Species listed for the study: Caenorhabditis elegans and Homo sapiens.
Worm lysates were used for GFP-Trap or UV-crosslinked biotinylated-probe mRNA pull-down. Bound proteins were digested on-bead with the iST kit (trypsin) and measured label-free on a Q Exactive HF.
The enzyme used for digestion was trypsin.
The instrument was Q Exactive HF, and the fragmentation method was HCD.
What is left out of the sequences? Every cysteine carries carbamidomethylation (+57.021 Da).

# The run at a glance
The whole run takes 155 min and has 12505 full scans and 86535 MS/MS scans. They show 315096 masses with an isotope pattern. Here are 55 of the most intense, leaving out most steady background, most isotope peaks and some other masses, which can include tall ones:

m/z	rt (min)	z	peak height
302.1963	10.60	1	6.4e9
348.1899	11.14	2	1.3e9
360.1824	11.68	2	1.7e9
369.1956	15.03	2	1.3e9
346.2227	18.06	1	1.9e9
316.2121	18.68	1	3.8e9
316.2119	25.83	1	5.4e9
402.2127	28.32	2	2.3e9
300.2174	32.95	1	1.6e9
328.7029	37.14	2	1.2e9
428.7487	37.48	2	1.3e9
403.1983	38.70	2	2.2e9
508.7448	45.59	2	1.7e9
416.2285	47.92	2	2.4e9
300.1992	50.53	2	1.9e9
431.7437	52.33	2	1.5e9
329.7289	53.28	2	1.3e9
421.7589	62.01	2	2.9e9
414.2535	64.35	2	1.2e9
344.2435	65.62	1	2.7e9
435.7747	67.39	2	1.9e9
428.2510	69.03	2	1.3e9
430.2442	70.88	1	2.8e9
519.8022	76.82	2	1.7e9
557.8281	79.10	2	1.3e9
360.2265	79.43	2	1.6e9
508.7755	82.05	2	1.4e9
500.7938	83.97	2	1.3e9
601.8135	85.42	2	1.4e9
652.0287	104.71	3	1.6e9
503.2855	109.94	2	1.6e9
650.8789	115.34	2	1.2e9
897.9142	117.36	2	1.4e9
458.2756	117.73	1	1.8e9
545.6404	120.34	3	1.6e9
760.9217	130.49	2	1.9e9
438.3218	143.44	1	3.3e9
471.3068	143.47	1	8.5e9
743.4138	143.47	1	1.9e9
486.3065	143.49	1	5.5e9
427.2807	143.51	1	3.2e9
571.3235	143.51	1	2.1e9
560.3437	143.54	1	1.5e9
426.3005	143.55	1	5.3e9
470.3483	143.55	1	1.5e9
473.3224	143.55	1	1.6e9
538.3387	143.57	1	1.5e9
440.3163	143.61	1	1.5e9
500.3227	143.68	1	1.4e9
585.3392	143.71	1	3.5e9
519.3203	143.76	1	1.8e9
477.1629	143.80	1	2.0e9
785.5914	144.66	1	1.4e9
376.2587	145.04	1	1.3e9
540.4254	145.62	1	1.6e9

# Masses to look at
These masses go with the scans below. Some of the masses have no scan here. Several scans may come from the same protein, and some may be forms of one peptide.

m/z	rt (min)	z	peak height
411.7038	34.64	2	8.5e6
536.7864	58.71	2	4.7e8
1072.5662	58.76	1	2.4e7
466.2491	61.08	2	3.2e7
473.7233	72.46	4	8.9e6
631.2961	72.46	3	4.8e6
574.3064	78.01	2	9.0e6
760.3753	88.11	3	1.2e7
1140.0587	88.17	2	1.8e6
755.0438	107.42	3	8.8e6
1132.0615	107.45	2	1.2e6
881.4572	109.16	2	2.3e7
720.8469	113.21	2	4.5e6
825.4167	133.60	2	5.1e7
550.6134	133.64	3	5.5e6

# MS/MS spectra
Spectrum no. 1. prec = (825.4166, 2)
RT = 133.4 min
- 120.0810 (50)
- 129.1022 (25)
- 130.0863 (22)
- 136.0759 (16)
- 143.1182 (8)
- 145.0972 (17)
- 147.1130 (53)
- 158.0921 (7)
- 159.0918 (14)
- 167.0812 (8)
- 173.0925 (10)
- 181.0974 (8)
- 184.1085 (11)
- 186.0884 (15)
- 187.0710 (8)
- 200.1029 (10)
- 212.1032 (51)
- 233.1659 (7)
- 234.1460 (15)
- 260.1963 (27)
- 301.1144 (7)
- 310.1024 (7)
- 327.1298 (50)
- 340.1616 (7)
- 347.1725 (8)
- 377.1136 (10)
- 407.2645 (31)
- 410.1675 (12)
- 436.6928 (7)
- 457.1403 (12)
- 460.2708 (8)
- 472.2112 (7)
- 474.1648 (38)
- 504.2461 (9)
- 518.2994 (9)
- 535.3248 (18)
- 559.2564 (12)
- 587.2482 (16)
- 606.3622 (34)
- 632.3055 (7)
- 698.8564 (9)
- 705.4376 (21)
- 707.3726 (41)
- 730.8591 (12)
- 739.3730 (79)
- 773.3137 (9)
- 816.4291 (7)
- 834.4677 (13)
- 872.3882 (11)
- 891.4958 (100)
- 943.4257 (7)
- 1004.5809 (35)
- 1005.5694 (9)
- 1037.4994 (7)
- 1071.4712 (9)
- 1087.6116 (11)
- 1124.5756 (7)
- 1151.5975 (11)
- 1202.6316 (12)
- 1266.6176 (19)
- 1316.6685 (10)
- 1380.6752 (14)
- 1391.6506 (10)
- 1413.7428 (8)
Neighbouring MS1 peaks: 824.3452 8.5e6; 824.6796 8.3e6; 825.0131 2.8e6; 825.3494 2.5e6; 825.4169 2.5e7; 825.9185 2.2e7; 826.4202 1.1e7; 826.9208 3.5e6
Peak labels: y1 +K (147.11), y2 +I (260.20), y3 +F (407.26), y4 +Q (535.32), y5 +A (606.36), y6 +V (705.44), y7 +E (834.47), y8 +G (891.50), y9 +I (1004.58), y10 +M(+15.99) (1151.60), y12 +ND (1380.68), y13(2+) +P (739.37), b2 +AT (173.09), y1-H2O (129.10), y1-NH3 (130.09), y4-NH3 (518.30), y10-CH4SO (1087.61), y13-CH4SO (1413.74), y13-CH4SO(2+) (707.37), y13-NH3(2+) (730.86), a2 (145.10), internal PN-CO (184.11), internal GE (187.07), internal AQ (200.10), internal PN (212.10), internal PND (327.13), internal AQF (347.17), internal NDM(+15.99) (377.11), internal PNDM(+15.99) (474.16), internal PNDM(+15.99)I (587.25), imm(F) (120.08)
Top candidate: ATPNDM(+15.99)IGEVAQFIK - 99%
Protein: TransThyretin-Related family domain (CELE_F17E9.4, O61522)

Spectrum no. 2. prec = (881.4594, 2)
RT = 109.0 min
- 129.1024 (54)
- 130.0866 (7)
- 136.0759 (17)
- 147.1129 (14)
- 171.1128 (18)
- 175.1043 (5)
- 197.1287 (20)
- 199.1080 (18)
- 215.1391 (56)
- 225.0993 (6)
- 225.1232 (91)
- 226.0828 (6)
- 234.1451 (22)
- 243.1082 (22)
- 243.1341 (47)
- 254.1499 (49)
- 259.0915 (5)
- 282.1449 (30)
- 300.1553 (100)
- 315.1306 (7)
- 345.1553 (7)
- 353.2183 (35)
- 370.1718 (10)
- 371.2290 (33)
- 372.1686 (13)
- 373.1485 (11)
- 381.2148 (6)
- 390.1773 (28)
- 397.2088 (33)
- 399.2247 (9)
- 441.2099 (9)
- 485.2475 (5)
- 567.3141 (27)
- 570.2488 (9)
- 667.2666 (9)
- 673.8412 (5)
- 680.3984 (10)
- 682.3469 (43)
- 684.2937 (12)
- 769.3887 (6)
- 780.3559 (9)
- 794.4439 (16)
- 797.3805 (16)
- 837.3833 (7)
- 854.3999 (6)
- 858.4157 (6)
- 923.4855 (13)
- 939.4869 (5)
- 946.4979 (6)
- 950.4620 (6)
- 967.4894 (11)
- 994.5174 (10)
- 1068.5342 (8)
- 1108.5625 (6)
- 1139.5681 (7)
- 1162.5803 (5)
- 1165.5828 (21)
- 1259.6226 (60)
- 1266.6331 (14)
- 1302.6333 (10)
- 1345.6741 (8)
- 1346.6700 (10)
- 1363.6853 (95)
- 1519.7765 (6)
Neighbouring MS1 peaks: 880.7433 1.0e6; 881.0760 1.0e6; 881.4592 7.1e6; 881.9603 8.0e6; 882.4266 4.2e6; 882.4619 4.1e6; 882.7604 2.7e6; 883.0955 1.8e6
Peak labels: y1 +K (147.11), y2 +S (234.15), y3 +Y (397.21), y5 +GI (567.31), y6 +I (680.40), y7 +N (794.44), y8 +E (923.49), y9 +A (994.52), y10 +N (1108.56), y11 +G (1165.58), y12 +T (1266.63), y13 +P (1363.69), y13(2+) (682.35), y15 +GV (1519.78), b2 +EL (243.13), b3 +G (300.16), b4 +V (399.22), y1-H2O (129.10), y1-NH3 (130.09), y13-H2O (1345.67), y13-NH3 (1346.67), b2-H2O (225.12), b3-H2O (282.14), b4-H2O (381.21), b10-H2O (950.46), a2 (215.14), a4 (371.23), internal LG (171.11), internal VP (197.13), internal PT (199.11), internal GNA (243.11), internal GVP (254.15), internal NAE (315.13), internal PTGN (370.17), internal PTGNA (441.21), internal PTGNAE (570.25), imm(Y) (136.08)
Top candidate: ELGVPTGNAENIGIYSK - 99%
Protein: Long-chain-fatty-acid--CoA ligase (acs-13, Q9N302)

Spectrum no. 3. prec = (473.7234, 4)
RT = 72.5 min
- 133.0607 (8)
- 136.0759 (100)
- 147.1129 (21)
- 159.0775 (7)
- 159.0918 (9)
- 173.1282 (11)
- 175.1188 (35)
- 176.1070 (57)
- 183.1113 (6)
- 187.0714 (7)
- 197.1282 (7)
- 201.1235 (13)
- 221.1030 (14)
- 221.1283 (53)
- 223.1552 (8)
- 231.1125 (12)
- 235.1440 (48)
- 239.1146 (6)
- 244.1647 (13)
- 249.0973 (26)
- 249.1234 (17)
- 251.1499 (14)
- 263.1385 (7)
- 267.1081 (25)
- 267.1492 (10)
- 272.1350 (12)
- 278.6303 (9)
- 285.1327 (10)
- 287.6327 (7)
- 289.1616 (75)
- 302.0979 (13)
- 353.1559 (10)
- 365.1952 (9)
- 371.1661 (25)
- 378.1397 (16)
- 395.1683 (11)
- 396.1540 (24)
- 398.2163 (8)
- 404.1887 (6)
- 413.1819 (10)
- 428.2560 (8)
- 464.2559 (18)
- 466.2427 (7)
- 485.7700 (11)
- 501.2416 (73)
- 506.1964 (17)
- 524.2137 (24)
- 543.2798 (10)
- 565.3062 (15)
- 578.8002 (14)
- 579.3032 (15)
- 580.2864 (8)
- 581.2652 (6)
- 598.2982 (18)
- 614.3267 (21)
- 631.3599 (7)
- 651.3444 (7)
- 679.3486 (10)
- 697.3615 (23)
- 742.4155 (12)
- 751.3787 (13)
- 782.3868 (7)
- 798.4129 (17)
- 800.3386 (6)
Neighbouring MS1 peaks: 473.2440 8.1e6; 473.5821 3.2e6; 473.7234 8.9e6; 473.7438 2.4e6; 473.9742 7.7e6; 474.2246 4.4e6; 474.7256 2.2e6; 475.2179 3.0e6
Peak labels: y1 +R (175.12), y2 +N (289.16), y3 +D (404.19), y4 +P (501.24), y5 +I (614.33), y6 +H (751.38), b2 +EH (267.11), b3 +E (396.15), b4 +Q (524.21), y2-NH3 (272.14), b2-H2O (249.10), b3-H2O (378.14), b4-H2O (506.20), a2 (239.11), internal HEQ (395.17), internal FHI (398.22)
Top candidate: EHEQLNDQFHIPDNR - 99%
Protein: GH18 domain-containing protein (chil-10, Q18607)

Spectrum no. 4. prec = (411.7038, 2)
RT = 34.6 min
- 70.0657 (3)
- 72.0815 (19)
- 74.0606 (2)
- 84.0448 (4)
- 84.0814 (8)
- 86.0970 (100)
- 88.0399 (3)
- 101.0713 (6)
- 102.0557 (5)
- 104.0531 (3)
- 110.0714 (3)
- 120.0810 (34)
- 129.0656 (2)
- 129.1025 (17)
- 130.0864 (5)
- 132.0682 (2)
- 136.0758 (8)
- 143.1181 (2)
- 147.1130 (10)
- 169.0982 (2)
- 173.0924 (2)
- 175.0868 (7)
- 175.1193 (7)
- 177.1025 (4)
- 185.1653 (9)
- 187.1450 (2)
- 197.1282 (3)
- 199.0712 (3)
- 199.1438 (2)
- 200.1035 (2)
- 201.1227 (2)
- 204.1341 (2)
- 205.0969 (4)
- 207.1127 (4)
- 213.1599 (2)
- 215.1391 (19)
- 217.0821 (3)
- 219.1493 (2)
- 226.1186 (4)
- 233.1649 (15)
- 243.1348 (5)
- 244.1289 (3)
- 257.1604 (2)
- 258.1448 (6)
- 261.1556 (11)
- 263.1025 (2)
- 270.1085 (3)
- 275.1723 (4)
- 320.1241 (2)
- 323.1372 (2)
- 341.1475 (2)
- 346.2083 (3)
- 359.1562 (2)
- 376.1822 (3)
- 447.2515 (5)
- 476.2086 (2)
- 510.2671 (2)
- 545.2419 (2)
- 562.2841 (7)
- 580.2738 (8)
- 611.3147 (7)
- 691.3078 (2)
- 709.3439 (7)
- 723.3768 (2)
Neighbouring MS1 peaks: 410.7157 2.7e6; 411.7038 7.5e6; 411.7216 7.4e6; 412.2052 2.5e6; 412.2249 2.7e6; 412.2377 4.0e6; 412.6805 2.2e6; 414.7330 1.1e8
Peak labels: none made
Top candidate: no confident match

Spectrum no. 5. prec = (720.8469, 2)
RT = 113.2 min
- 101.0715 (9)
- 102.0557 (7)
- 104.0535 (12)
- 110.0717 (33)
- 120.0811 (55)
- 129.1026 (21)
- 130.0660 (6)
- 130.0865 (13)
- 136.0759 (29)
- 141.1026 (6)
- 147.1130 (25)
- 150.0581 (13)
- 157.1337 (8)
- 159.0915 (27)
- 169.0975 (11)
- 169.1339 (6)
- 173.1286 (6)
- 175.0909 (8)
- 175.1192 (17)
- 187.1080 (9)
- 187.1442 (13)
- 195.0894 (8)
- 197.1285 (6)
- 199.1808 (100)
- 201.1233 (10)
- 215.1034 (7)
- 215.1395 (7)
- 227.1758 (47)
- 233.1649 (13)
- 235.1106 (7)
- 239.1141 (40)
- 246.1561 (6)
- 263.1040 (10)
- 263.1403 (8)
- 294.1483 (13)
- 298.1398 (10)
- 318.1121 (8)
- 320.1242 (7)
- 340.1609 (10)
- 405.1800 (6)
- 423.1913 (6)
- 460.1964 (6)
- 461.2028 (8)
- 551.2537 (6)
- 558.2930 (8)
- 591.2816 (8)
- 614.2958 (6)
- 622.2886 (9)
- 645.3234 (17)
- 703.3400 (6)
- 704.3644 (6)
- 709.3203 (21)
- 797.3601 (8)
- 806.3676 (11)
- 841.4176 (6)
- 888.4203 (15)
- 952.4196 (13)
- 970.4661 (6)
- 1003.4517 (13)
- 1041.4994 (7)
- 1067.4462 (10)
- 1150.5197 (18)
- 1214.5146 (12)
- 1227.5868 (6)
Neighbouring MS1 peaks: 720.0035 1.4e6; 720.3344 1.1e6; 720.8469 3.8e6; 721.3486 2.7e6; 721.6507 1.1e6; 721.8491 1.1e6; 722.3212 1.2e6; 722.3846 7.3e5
Peak labels: y1 +K (147.11), y2 +M(+15.99) (294.15), y3 +E (423.19), y4 +Q (551.25), y5 +A (622.29), y6 +S (709.32), y8 +GW (952.42), y9 +D (1067.45), y10 +F (1214.51), b2 +IL (227.18), y1-H2O (129.10), y1-NH3 (130.09), y3-H2O (405.18), y5-CH4SO (558.29), y6-CH4SO (645.32), y8-CH4SO (888.42), y9-CH4SO (1003.45), y10-CH4SO (1150.52), a2 (199.18), internal FD (263.10), internal FDG (320.12), imm(Q) (101.07), imm(E) (102.06), imm(M) (104.05), imm(F) (120.08), imm(W) (159.09)
Top candidate: ILFDGWSAQEM(+15.99)K - 99%
Protein: GH18 domain-containing protein (chil-10, Q18607)

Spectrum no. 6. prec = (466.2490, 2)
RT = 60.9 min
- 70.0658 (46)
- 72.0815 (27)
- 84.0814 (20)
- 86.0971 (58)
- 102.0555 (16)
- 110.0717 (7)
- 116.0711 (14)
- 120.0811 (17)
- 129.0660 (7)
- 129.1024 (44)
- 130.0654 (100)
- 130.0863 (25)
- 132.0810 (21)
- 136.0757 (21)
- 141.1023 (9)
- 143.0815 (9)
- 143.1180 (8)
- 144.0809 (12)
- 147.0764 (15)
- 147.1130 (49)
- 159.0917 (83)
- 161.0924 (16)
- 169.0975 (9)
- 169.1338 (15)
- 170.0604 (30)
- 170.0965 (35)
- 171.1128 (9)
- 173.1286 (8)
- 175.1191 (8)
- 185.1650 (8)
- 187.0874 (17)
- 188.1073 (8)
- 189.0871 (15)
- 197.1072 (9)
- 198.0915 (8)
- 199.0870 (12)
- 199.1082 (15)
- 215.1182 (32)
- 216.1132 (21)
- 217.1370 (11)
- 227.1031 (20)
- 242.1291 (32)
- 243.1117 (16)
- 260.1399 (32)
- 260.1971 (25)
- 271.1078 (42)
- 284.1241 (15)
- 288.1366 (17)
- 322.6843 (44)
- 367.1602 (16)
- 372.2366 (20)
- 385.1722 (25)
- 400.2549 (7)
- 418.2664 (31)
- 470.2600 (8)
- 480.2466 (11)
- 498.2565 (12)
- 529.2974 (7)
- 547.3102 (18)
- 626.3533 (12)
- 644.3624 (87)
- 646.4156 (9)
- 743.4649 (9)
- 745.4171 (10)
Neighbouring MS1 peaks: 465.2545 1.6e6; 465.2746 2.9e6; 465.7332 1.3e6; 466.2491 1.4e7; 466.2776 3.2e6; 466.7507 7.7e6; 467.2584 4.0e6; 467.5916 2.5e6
Peak labels: y1 +K (147.11), y2 +L (260.20), y4 +GT (418.27), y5 +E (547.31), y6 +P (644.36), y6(2+) (322.68), y7 +T (745.42), b2 +WT (288.14), y1-H2O (129.10), y1-NH3 (130.09), y4-H2O (400.25), y5-H2O (529.30), y6-H2O (626.35), a2 (260.14), internal PEG (284.12), internal TPEG (385.17), internal PEGTL (498.26), imm(P) (70.07), imm(K-NH3) (84.08), imm(L/I) (86.10), imm(E) (102.06), imm(W) (159.09)
Top candidate: WTPEGTLK - 99%
Protein: Long-chain-fatty-acid--CoA ligase (acs-13, Q9N302)

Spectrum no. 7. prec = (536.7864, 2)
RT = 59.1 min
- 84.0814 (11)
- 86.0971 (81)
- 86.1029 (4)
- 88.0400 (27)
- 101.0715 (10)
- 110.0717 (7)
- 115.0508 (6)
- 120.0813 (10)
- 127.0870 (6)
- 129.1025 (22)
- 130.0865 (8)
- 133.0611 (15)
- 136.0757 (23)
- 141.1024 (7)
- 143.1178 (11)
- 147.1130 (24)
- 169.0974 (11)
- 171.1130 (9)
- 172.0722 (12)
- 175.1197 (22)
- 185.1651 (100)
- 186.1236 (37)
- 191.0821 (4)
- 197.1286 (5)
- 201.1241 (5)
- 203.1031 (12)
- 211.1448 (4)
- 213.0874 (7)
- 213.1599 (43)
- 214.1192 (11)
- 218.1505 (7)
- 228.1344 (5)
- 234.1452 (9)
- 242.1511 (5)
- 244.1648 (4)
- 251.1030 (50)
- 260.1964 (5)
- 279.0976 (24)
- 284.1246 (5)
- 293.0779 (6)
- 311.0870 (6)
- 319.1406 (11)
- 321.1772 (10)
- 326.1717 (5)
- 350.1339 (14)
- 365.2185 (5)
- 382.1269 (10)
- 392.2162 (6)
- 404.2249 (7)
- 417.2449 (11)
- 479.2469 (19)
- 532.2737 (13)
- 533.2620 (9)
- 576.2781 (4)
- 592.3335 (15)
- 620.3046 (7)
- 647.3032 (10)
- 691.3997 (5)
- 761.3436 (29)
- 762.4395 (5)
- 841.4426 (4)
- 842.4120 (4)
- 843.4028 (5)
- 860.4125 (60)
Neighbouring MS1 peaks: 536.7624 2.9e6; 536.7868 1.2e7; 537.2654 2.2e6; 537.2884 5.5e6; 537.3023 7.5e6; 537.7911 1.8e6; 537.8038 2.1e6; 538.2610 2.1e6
Peak labels: y1 +R (175.12), y3 +LE (417.24), y4 +D (532.27), y5 +D (647.30), y6 +N (761.34), y7 +V (860.41), b2 +VI (213.16), a2 (185.17), imm(L/I) (86.10), imm(D) (88.04)
Top candidate: VIVNDDLER - 99%
Protein: guanylate kinase (guk-1, P91425)

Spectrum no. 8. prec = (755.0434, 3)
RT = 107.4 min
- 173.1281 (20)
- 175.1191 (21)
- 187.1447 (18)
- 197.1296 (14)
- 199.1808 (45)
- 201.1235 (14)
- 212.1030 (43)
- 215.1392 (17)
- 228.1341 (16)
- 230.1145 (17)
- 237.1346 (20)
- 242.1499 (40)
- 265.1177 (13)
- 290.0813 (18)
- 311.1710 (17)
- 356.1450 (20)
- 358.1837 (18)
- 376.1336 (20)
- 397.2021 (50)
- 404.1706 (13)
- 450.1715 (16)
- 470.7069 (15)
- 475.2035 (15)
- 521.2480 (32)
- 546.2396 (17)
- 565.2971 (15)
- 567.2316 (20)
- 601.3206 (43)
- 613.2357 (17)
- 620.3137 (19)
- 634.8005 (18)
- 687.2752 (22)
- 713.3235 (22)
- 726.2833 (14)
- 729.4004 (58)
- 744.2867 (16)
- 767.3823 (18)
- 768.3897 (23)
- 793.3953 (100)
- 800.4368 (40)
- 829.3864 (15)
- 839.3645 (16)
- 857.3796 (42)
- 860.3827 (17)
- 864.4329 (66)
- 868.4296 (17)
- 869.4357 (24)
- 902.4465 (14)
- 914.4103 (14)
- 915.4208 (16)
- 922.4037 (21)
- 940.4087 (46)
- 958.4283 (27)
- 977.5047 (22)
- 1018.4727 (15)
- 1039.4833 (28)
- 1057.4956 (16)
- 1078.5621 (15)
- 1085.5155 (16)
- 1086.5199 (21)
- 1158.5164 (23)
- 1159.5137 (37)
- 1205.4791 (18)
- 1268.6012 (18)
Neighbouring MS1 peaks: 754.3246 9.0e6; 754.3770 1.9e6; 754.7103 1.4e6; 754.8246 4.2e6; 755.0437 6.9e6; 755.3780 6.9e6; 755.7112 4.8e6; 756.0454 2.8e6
Peak labels: y5 (565.30), y7 +PM (793.40), y7(2+) (397.20), y8 +A (864.43), y9 +I (977.50), y10 +T (1078.56), b5 (687.28), b6 +G (744.29), b7 +I (857.38), b8 +T (958.43), b9 +V (1057.50), y4-NH3(2+) (201.12), y7-CH4SO (729.40), y8-CH4SO (800.44), b6-H2O (726.28), b7-H2O (839.36), b8-H2O (940.41), b8-H2O(2+) (470.71), b9-H2O (1039.48), b11-H2O (1268.60), b11-H2O(2+) (634.80), a2 (265.12), a7 (829.39), internal PMM(+15.99) (376.13), internal PMM(+15.99)V (475.20), internal PMM(+15.99)VA (546.24)
Top candidate: EYEHQGITVQTIAPMM(+15.99)VATK - 85% or EYEHQGITVQTIAPM(+15.99)MVATK - 15%
These differ only in where the modification sits.
Protein: Very-long-chain 3-oxooacyl-coA reductase let-767 (let-767, Q09517)

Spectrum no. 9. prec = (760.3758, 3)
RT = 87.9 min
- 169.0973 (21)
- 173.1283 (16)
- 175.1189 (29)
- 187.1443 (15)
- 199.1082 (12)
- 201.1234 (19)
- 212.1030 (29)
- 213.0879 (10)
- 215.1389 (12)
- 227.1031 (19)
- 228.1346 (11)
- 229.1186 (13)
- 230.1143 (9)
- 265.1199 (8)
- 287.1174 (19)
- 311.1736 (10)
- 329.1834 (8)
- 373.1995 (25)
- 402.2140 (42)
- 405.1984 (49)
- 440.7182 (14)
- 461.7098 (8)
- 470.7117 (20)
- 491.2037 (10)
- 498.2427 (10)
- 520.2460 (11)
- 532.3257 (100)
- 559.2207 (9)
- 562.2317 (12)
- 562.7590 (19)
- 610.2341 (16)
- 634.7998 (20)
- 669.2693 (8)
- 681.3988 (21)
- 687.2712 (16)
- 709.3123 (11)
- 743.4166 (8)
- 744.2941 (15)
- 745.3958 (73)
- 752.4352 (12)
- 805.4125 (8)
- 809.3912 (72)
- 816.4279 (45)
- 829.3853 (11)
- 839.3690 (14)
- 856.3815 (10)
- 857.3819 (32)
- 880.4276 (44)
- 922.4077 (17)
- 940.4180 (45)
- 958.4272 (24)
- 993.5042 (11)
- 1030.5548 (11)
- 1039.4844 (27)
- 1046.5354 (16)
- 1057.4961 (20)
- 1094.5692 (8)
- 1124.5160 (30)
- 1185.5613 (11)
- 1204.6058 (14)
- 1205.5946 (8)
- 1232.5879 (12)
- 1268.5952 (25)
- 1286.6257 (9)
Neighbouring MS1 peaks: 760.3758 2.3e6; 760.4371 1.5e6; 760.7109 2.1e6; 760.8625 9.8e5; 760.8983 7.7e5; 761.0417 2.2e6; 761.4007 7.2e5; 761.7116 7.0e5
Compared with scan 8, this peptide measures about 16.00 Da heavier. Recurring here: that scan's b5, b6, b7, b8 and b9. Moved by the same mass, divided by the ion's charge: scan 8's y7 to 809.39, y7(2+) to 405.20, y8 to 880.43, y9 to 993.50, y10 to 1094.57.
Peak labels: y7 (809.39), y7(2+) (405.20), y8 +A (880.43), y8(2+) (440.72), y9 +I (993.50), y10 +T (1094.57), b4 (559.22), b5 +Q (687.27), b6 +G (744.29), b7 +I (857.38), b8 +T (958.43), b9 +V (1057.50), b10 +Q (1185.56), y4-NH3(2+) (201.12), y7-CH4SO (745.40), y7-CH4SO(2+) (373.20), y8-CH4SO (816.43), y10-CH4SO (1030.55), y11-H2O (1204.61), y11-NH3 (1205.59), b5-H2O (669.27), b7-H2O (839.37), b8-H2O (940.42), b8-H2O(2+) (470.71), b9-H2O (1039.48), b9-H2O(2+) (520.25), b11-H2O (1268.60), b11-H2O(2+) (634.80), a2 (265.12), a7 (829.39), internal AP (169.10), internal IT-CO (187.14), internal QT-H2O (212.10), internal IT (215.14), internal VQ (228.13), internal QT (230.11), internal TVQ-H2O (311.17), internal TVQ (329.18), internal PM(+15.99)M(+15.99)V (491.20)
Top candidate: EYEHQGITVQTIAPM(+15.99)M(+15.99)VATK - 99%
Protein: Very-long-chain 3-oxooacyl-coA reductase let-767 (let-767, Q09517)

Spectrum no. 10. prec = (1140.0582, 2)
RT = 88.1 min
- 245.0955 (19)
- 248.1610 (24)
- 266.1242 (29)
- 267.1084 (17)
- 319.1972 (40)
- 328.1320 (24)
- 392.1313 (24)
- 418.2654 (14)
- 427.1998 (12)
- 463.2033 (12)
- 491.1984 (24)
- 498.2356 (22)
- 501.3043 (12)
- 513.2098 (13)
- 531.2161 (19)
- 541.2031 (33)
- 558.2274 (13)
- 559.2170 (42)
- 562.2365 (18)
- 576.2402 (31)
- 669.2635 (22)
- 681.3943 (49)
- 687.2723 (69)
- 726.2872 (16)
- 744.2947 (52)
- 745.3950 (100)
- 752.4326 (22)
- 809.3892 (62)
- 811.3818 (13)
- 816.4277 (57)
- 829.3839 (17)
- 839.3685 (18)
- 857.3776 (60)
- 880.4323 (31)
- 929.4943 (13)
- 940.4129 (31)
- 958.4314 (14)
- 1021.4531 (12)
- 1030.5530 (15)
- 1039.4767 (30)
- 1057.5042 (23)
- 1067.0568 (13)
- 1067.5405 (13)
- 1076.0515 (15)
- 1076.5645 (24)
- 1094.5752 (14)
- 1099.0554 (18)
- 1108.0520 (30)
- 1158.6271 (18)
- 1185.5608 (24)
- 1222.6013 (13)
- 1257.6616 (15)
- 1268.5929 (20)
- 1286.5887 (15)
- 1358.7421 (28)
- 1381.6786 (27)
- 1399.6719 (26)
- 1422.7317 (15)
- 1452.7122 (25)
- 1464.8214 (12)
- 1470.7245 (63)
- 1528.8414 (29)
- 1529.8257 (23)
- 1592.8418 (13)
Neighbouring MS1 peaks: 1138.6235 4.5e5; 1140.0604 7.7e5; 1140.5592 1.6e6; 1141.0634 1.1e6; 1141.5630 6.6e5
The same neutral mass as scan 9, in a different charge state and at about the same time. Shared peaks include scan 9's b6, b7, b8, b9, b10, y7, y8 and y10.
Peak labels: y2 +TK (248.16), y3 +A (319.20), y4 +V (418.27), y7 +PM(+15.99)M(+15.99) (809.39), y8 +A (880.43), y10 +TI (1094.58), y11 +Q (1222.60), y13 +TV (1422.73), y15 +GI (1592.84), y17(2+) +HQ (929.49), b4 (559.22), b5 +Q (687.27), b6 +G (744.29), b7 +I (857.38), b8 +T (958.43), b9 +V (1057.50), b10 +Q (1185.56), b11 +T (1286.59), b12 +I (1399.67), b13 +A (1470.72), y5-CH4SO (501.30), y7-CH4SO (745.40), y8-CH4SO (816.43), y10-H2O (1076.56), y11-CH4SO (1158.63), y13-CH4SO (1358.74), y15-CH4SO (1528.84), b4-H2O (541.20), b5-H2O (669.26), b6-H2O (726.29), b7-H2O (839.37), b8-H2O (940.41), b9-H2O (1039.48), b11-H2O (1268.59), b12-H2O (1381.68), b13-H2O (1452.71), a4 (531.22), a7 (829.38), prec-CH4SO(2+) (1108.05), internal PM(+15.99) (245.10), internal HQ (266.12), internal EH (267.11), internal PM(+15.99)M(+15.99) (392.13), internal PM(+15.99)M(+15.99)V (491.20), internal YEHQ (558.23), internal PM(+15.99)M(+15.99)VA (562.24)
Top candidate: EYEHQGITVQTIAPM(+15.99)M(+15.99)VATK - 99%
Protein: Very-long-chain 3-oxooacyl-coA reductase let-767 (let-767, Q09517)

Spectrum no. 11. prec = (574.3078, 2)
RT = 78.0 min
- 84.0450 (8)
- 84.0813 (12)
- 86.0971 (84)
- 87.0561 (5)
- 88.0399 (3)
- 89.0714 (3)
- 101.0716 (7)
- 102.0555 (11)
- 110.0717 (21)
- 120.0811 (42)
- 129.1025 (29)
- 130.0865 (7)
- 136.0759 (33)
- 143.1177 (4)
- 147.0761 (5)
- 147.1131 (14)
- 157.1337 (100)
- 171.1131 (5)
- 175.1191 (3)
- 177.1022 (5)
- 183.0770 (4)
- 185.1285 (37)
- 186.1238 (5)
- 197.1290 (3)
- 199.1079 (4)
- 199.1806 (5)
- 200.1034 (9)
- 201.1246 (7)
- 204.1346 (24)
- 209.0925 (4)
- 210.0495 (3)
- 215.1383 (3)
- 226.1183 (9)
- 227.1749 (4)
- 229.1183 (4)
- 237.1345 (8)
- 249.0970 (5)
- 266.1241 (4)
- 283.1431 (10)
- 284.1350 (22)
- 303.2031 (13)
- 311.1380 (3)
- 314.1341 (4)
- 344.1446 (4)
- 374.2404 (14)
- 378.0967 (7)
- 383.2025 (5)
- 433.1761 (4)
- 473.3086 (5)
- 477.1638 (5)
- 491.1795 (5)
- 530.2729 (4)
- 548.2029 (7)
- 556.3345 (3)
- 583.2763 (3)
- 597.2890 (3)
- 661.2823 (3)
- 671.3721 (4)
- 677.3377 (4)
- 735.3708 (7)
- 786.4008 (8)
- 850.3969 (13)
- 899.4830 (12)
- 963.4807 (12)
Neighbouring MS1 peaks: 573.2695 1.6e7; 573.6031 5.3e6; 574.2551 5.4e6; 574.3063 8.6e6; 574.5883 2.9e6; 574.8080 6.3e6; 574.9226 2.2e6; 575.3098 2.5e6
Peak labels: y1 +K (147.11), y2 +G (204.13), y3 +V (303.20), y4 +A (374.24), y5 +V (473.31), y7 +DM(+15.99) (735.37), y8 +D (850.40), y9 +L (963.48), b2 +AI (185.13), y1-H2O (129.10), y1-NH3 (130.09), y2-H2O (186.12), y7-CH4SO (671.37), y8-CH4SO (786.40), y9-CH4SO (899.48), y10-NH3(2+) (530.27), a2 (157.13), internal VA-CO (143.12), internal VA (171.11), internal IL-CO (199.18), internal LD-CO (201.12), internal IL (227.17), internal LD (229.12), internal LDD (344.14), internal DDM(+15.99) (378.10), internal DM(+15.99)VA (433.18), internal DDM(+15.99)V (477.16), internal LDDM(+15.99) (491.18), imm(K-NH3) (84.08), imm(L/I) (86.10), imm(D) (88.04)
Top candidate: AILDDM(+15.99)VAVGK - 99%
Protein: Long-chain-fatty-acid--CoA ligase (acs-13, Q9N302)

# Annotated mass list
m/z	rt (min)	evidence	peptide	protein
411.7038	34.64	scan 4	no label	-
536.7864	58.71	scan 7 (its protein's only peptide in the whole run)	VIVNDDLER	guk-1 (rests on one peptide)
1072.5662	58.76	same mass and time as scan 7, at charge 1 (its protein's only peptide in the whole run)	VIVNDDLER	guk-1 (rests on one peptide)
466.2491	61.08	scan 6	WTPEGTLK	acs-13
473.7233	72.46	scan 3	EHEQLNDQFHIPDNR	chil-10
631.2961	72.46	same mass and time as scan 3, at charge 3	EHEQLNDQFHIPDNR	chil-10
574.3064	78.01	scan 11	AILDDM(+15.99)VAVGK	acs-13
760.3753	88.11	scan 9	EYEHQGITVQTIAPM(+15.99)M(+15.99)VATK	let-767
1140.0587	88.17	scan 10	EYEHQGITVQTIAPM(+15.99)M(+15.99)VATK	let-767
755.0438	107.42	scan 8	EYEHQGITVQTIAPMM(+15.99)VATK (site uncertain)	let-767
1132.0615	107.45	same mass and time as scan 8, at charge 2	EYEHQGITVQTIAPMM(+15.99)VATK (site uncertain)	let-767
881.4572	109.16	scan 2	ELGVPTGNAENIGIYSK	acs-13
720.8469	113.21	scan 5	ILFDGWSAQEM(+15.99)K	chil-10
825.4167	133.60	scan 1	ATPNDM(+15.99)IGEVAQFIK	TransThyretin-Related family domain (O61522)
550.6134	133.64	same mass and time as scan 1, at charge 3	ATPNDM(+15.99)IGEVAQFIK	TransThyretin-Related family domain (O61522)

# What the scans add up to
- Scans 2, 6 and 11: 3 peptides of Long-chain-fatty-acid--CoA ligase (acs-13, Q9N302). These scans cover residues 162-178, 566-573 and 655-665 of its 719 residues.
- Scans 3 and 5: 2 peptides of GH18 domain-containing protein (chil-10, Q18607). These scans cover residues 42-56 and 134-145 of its 371 residues.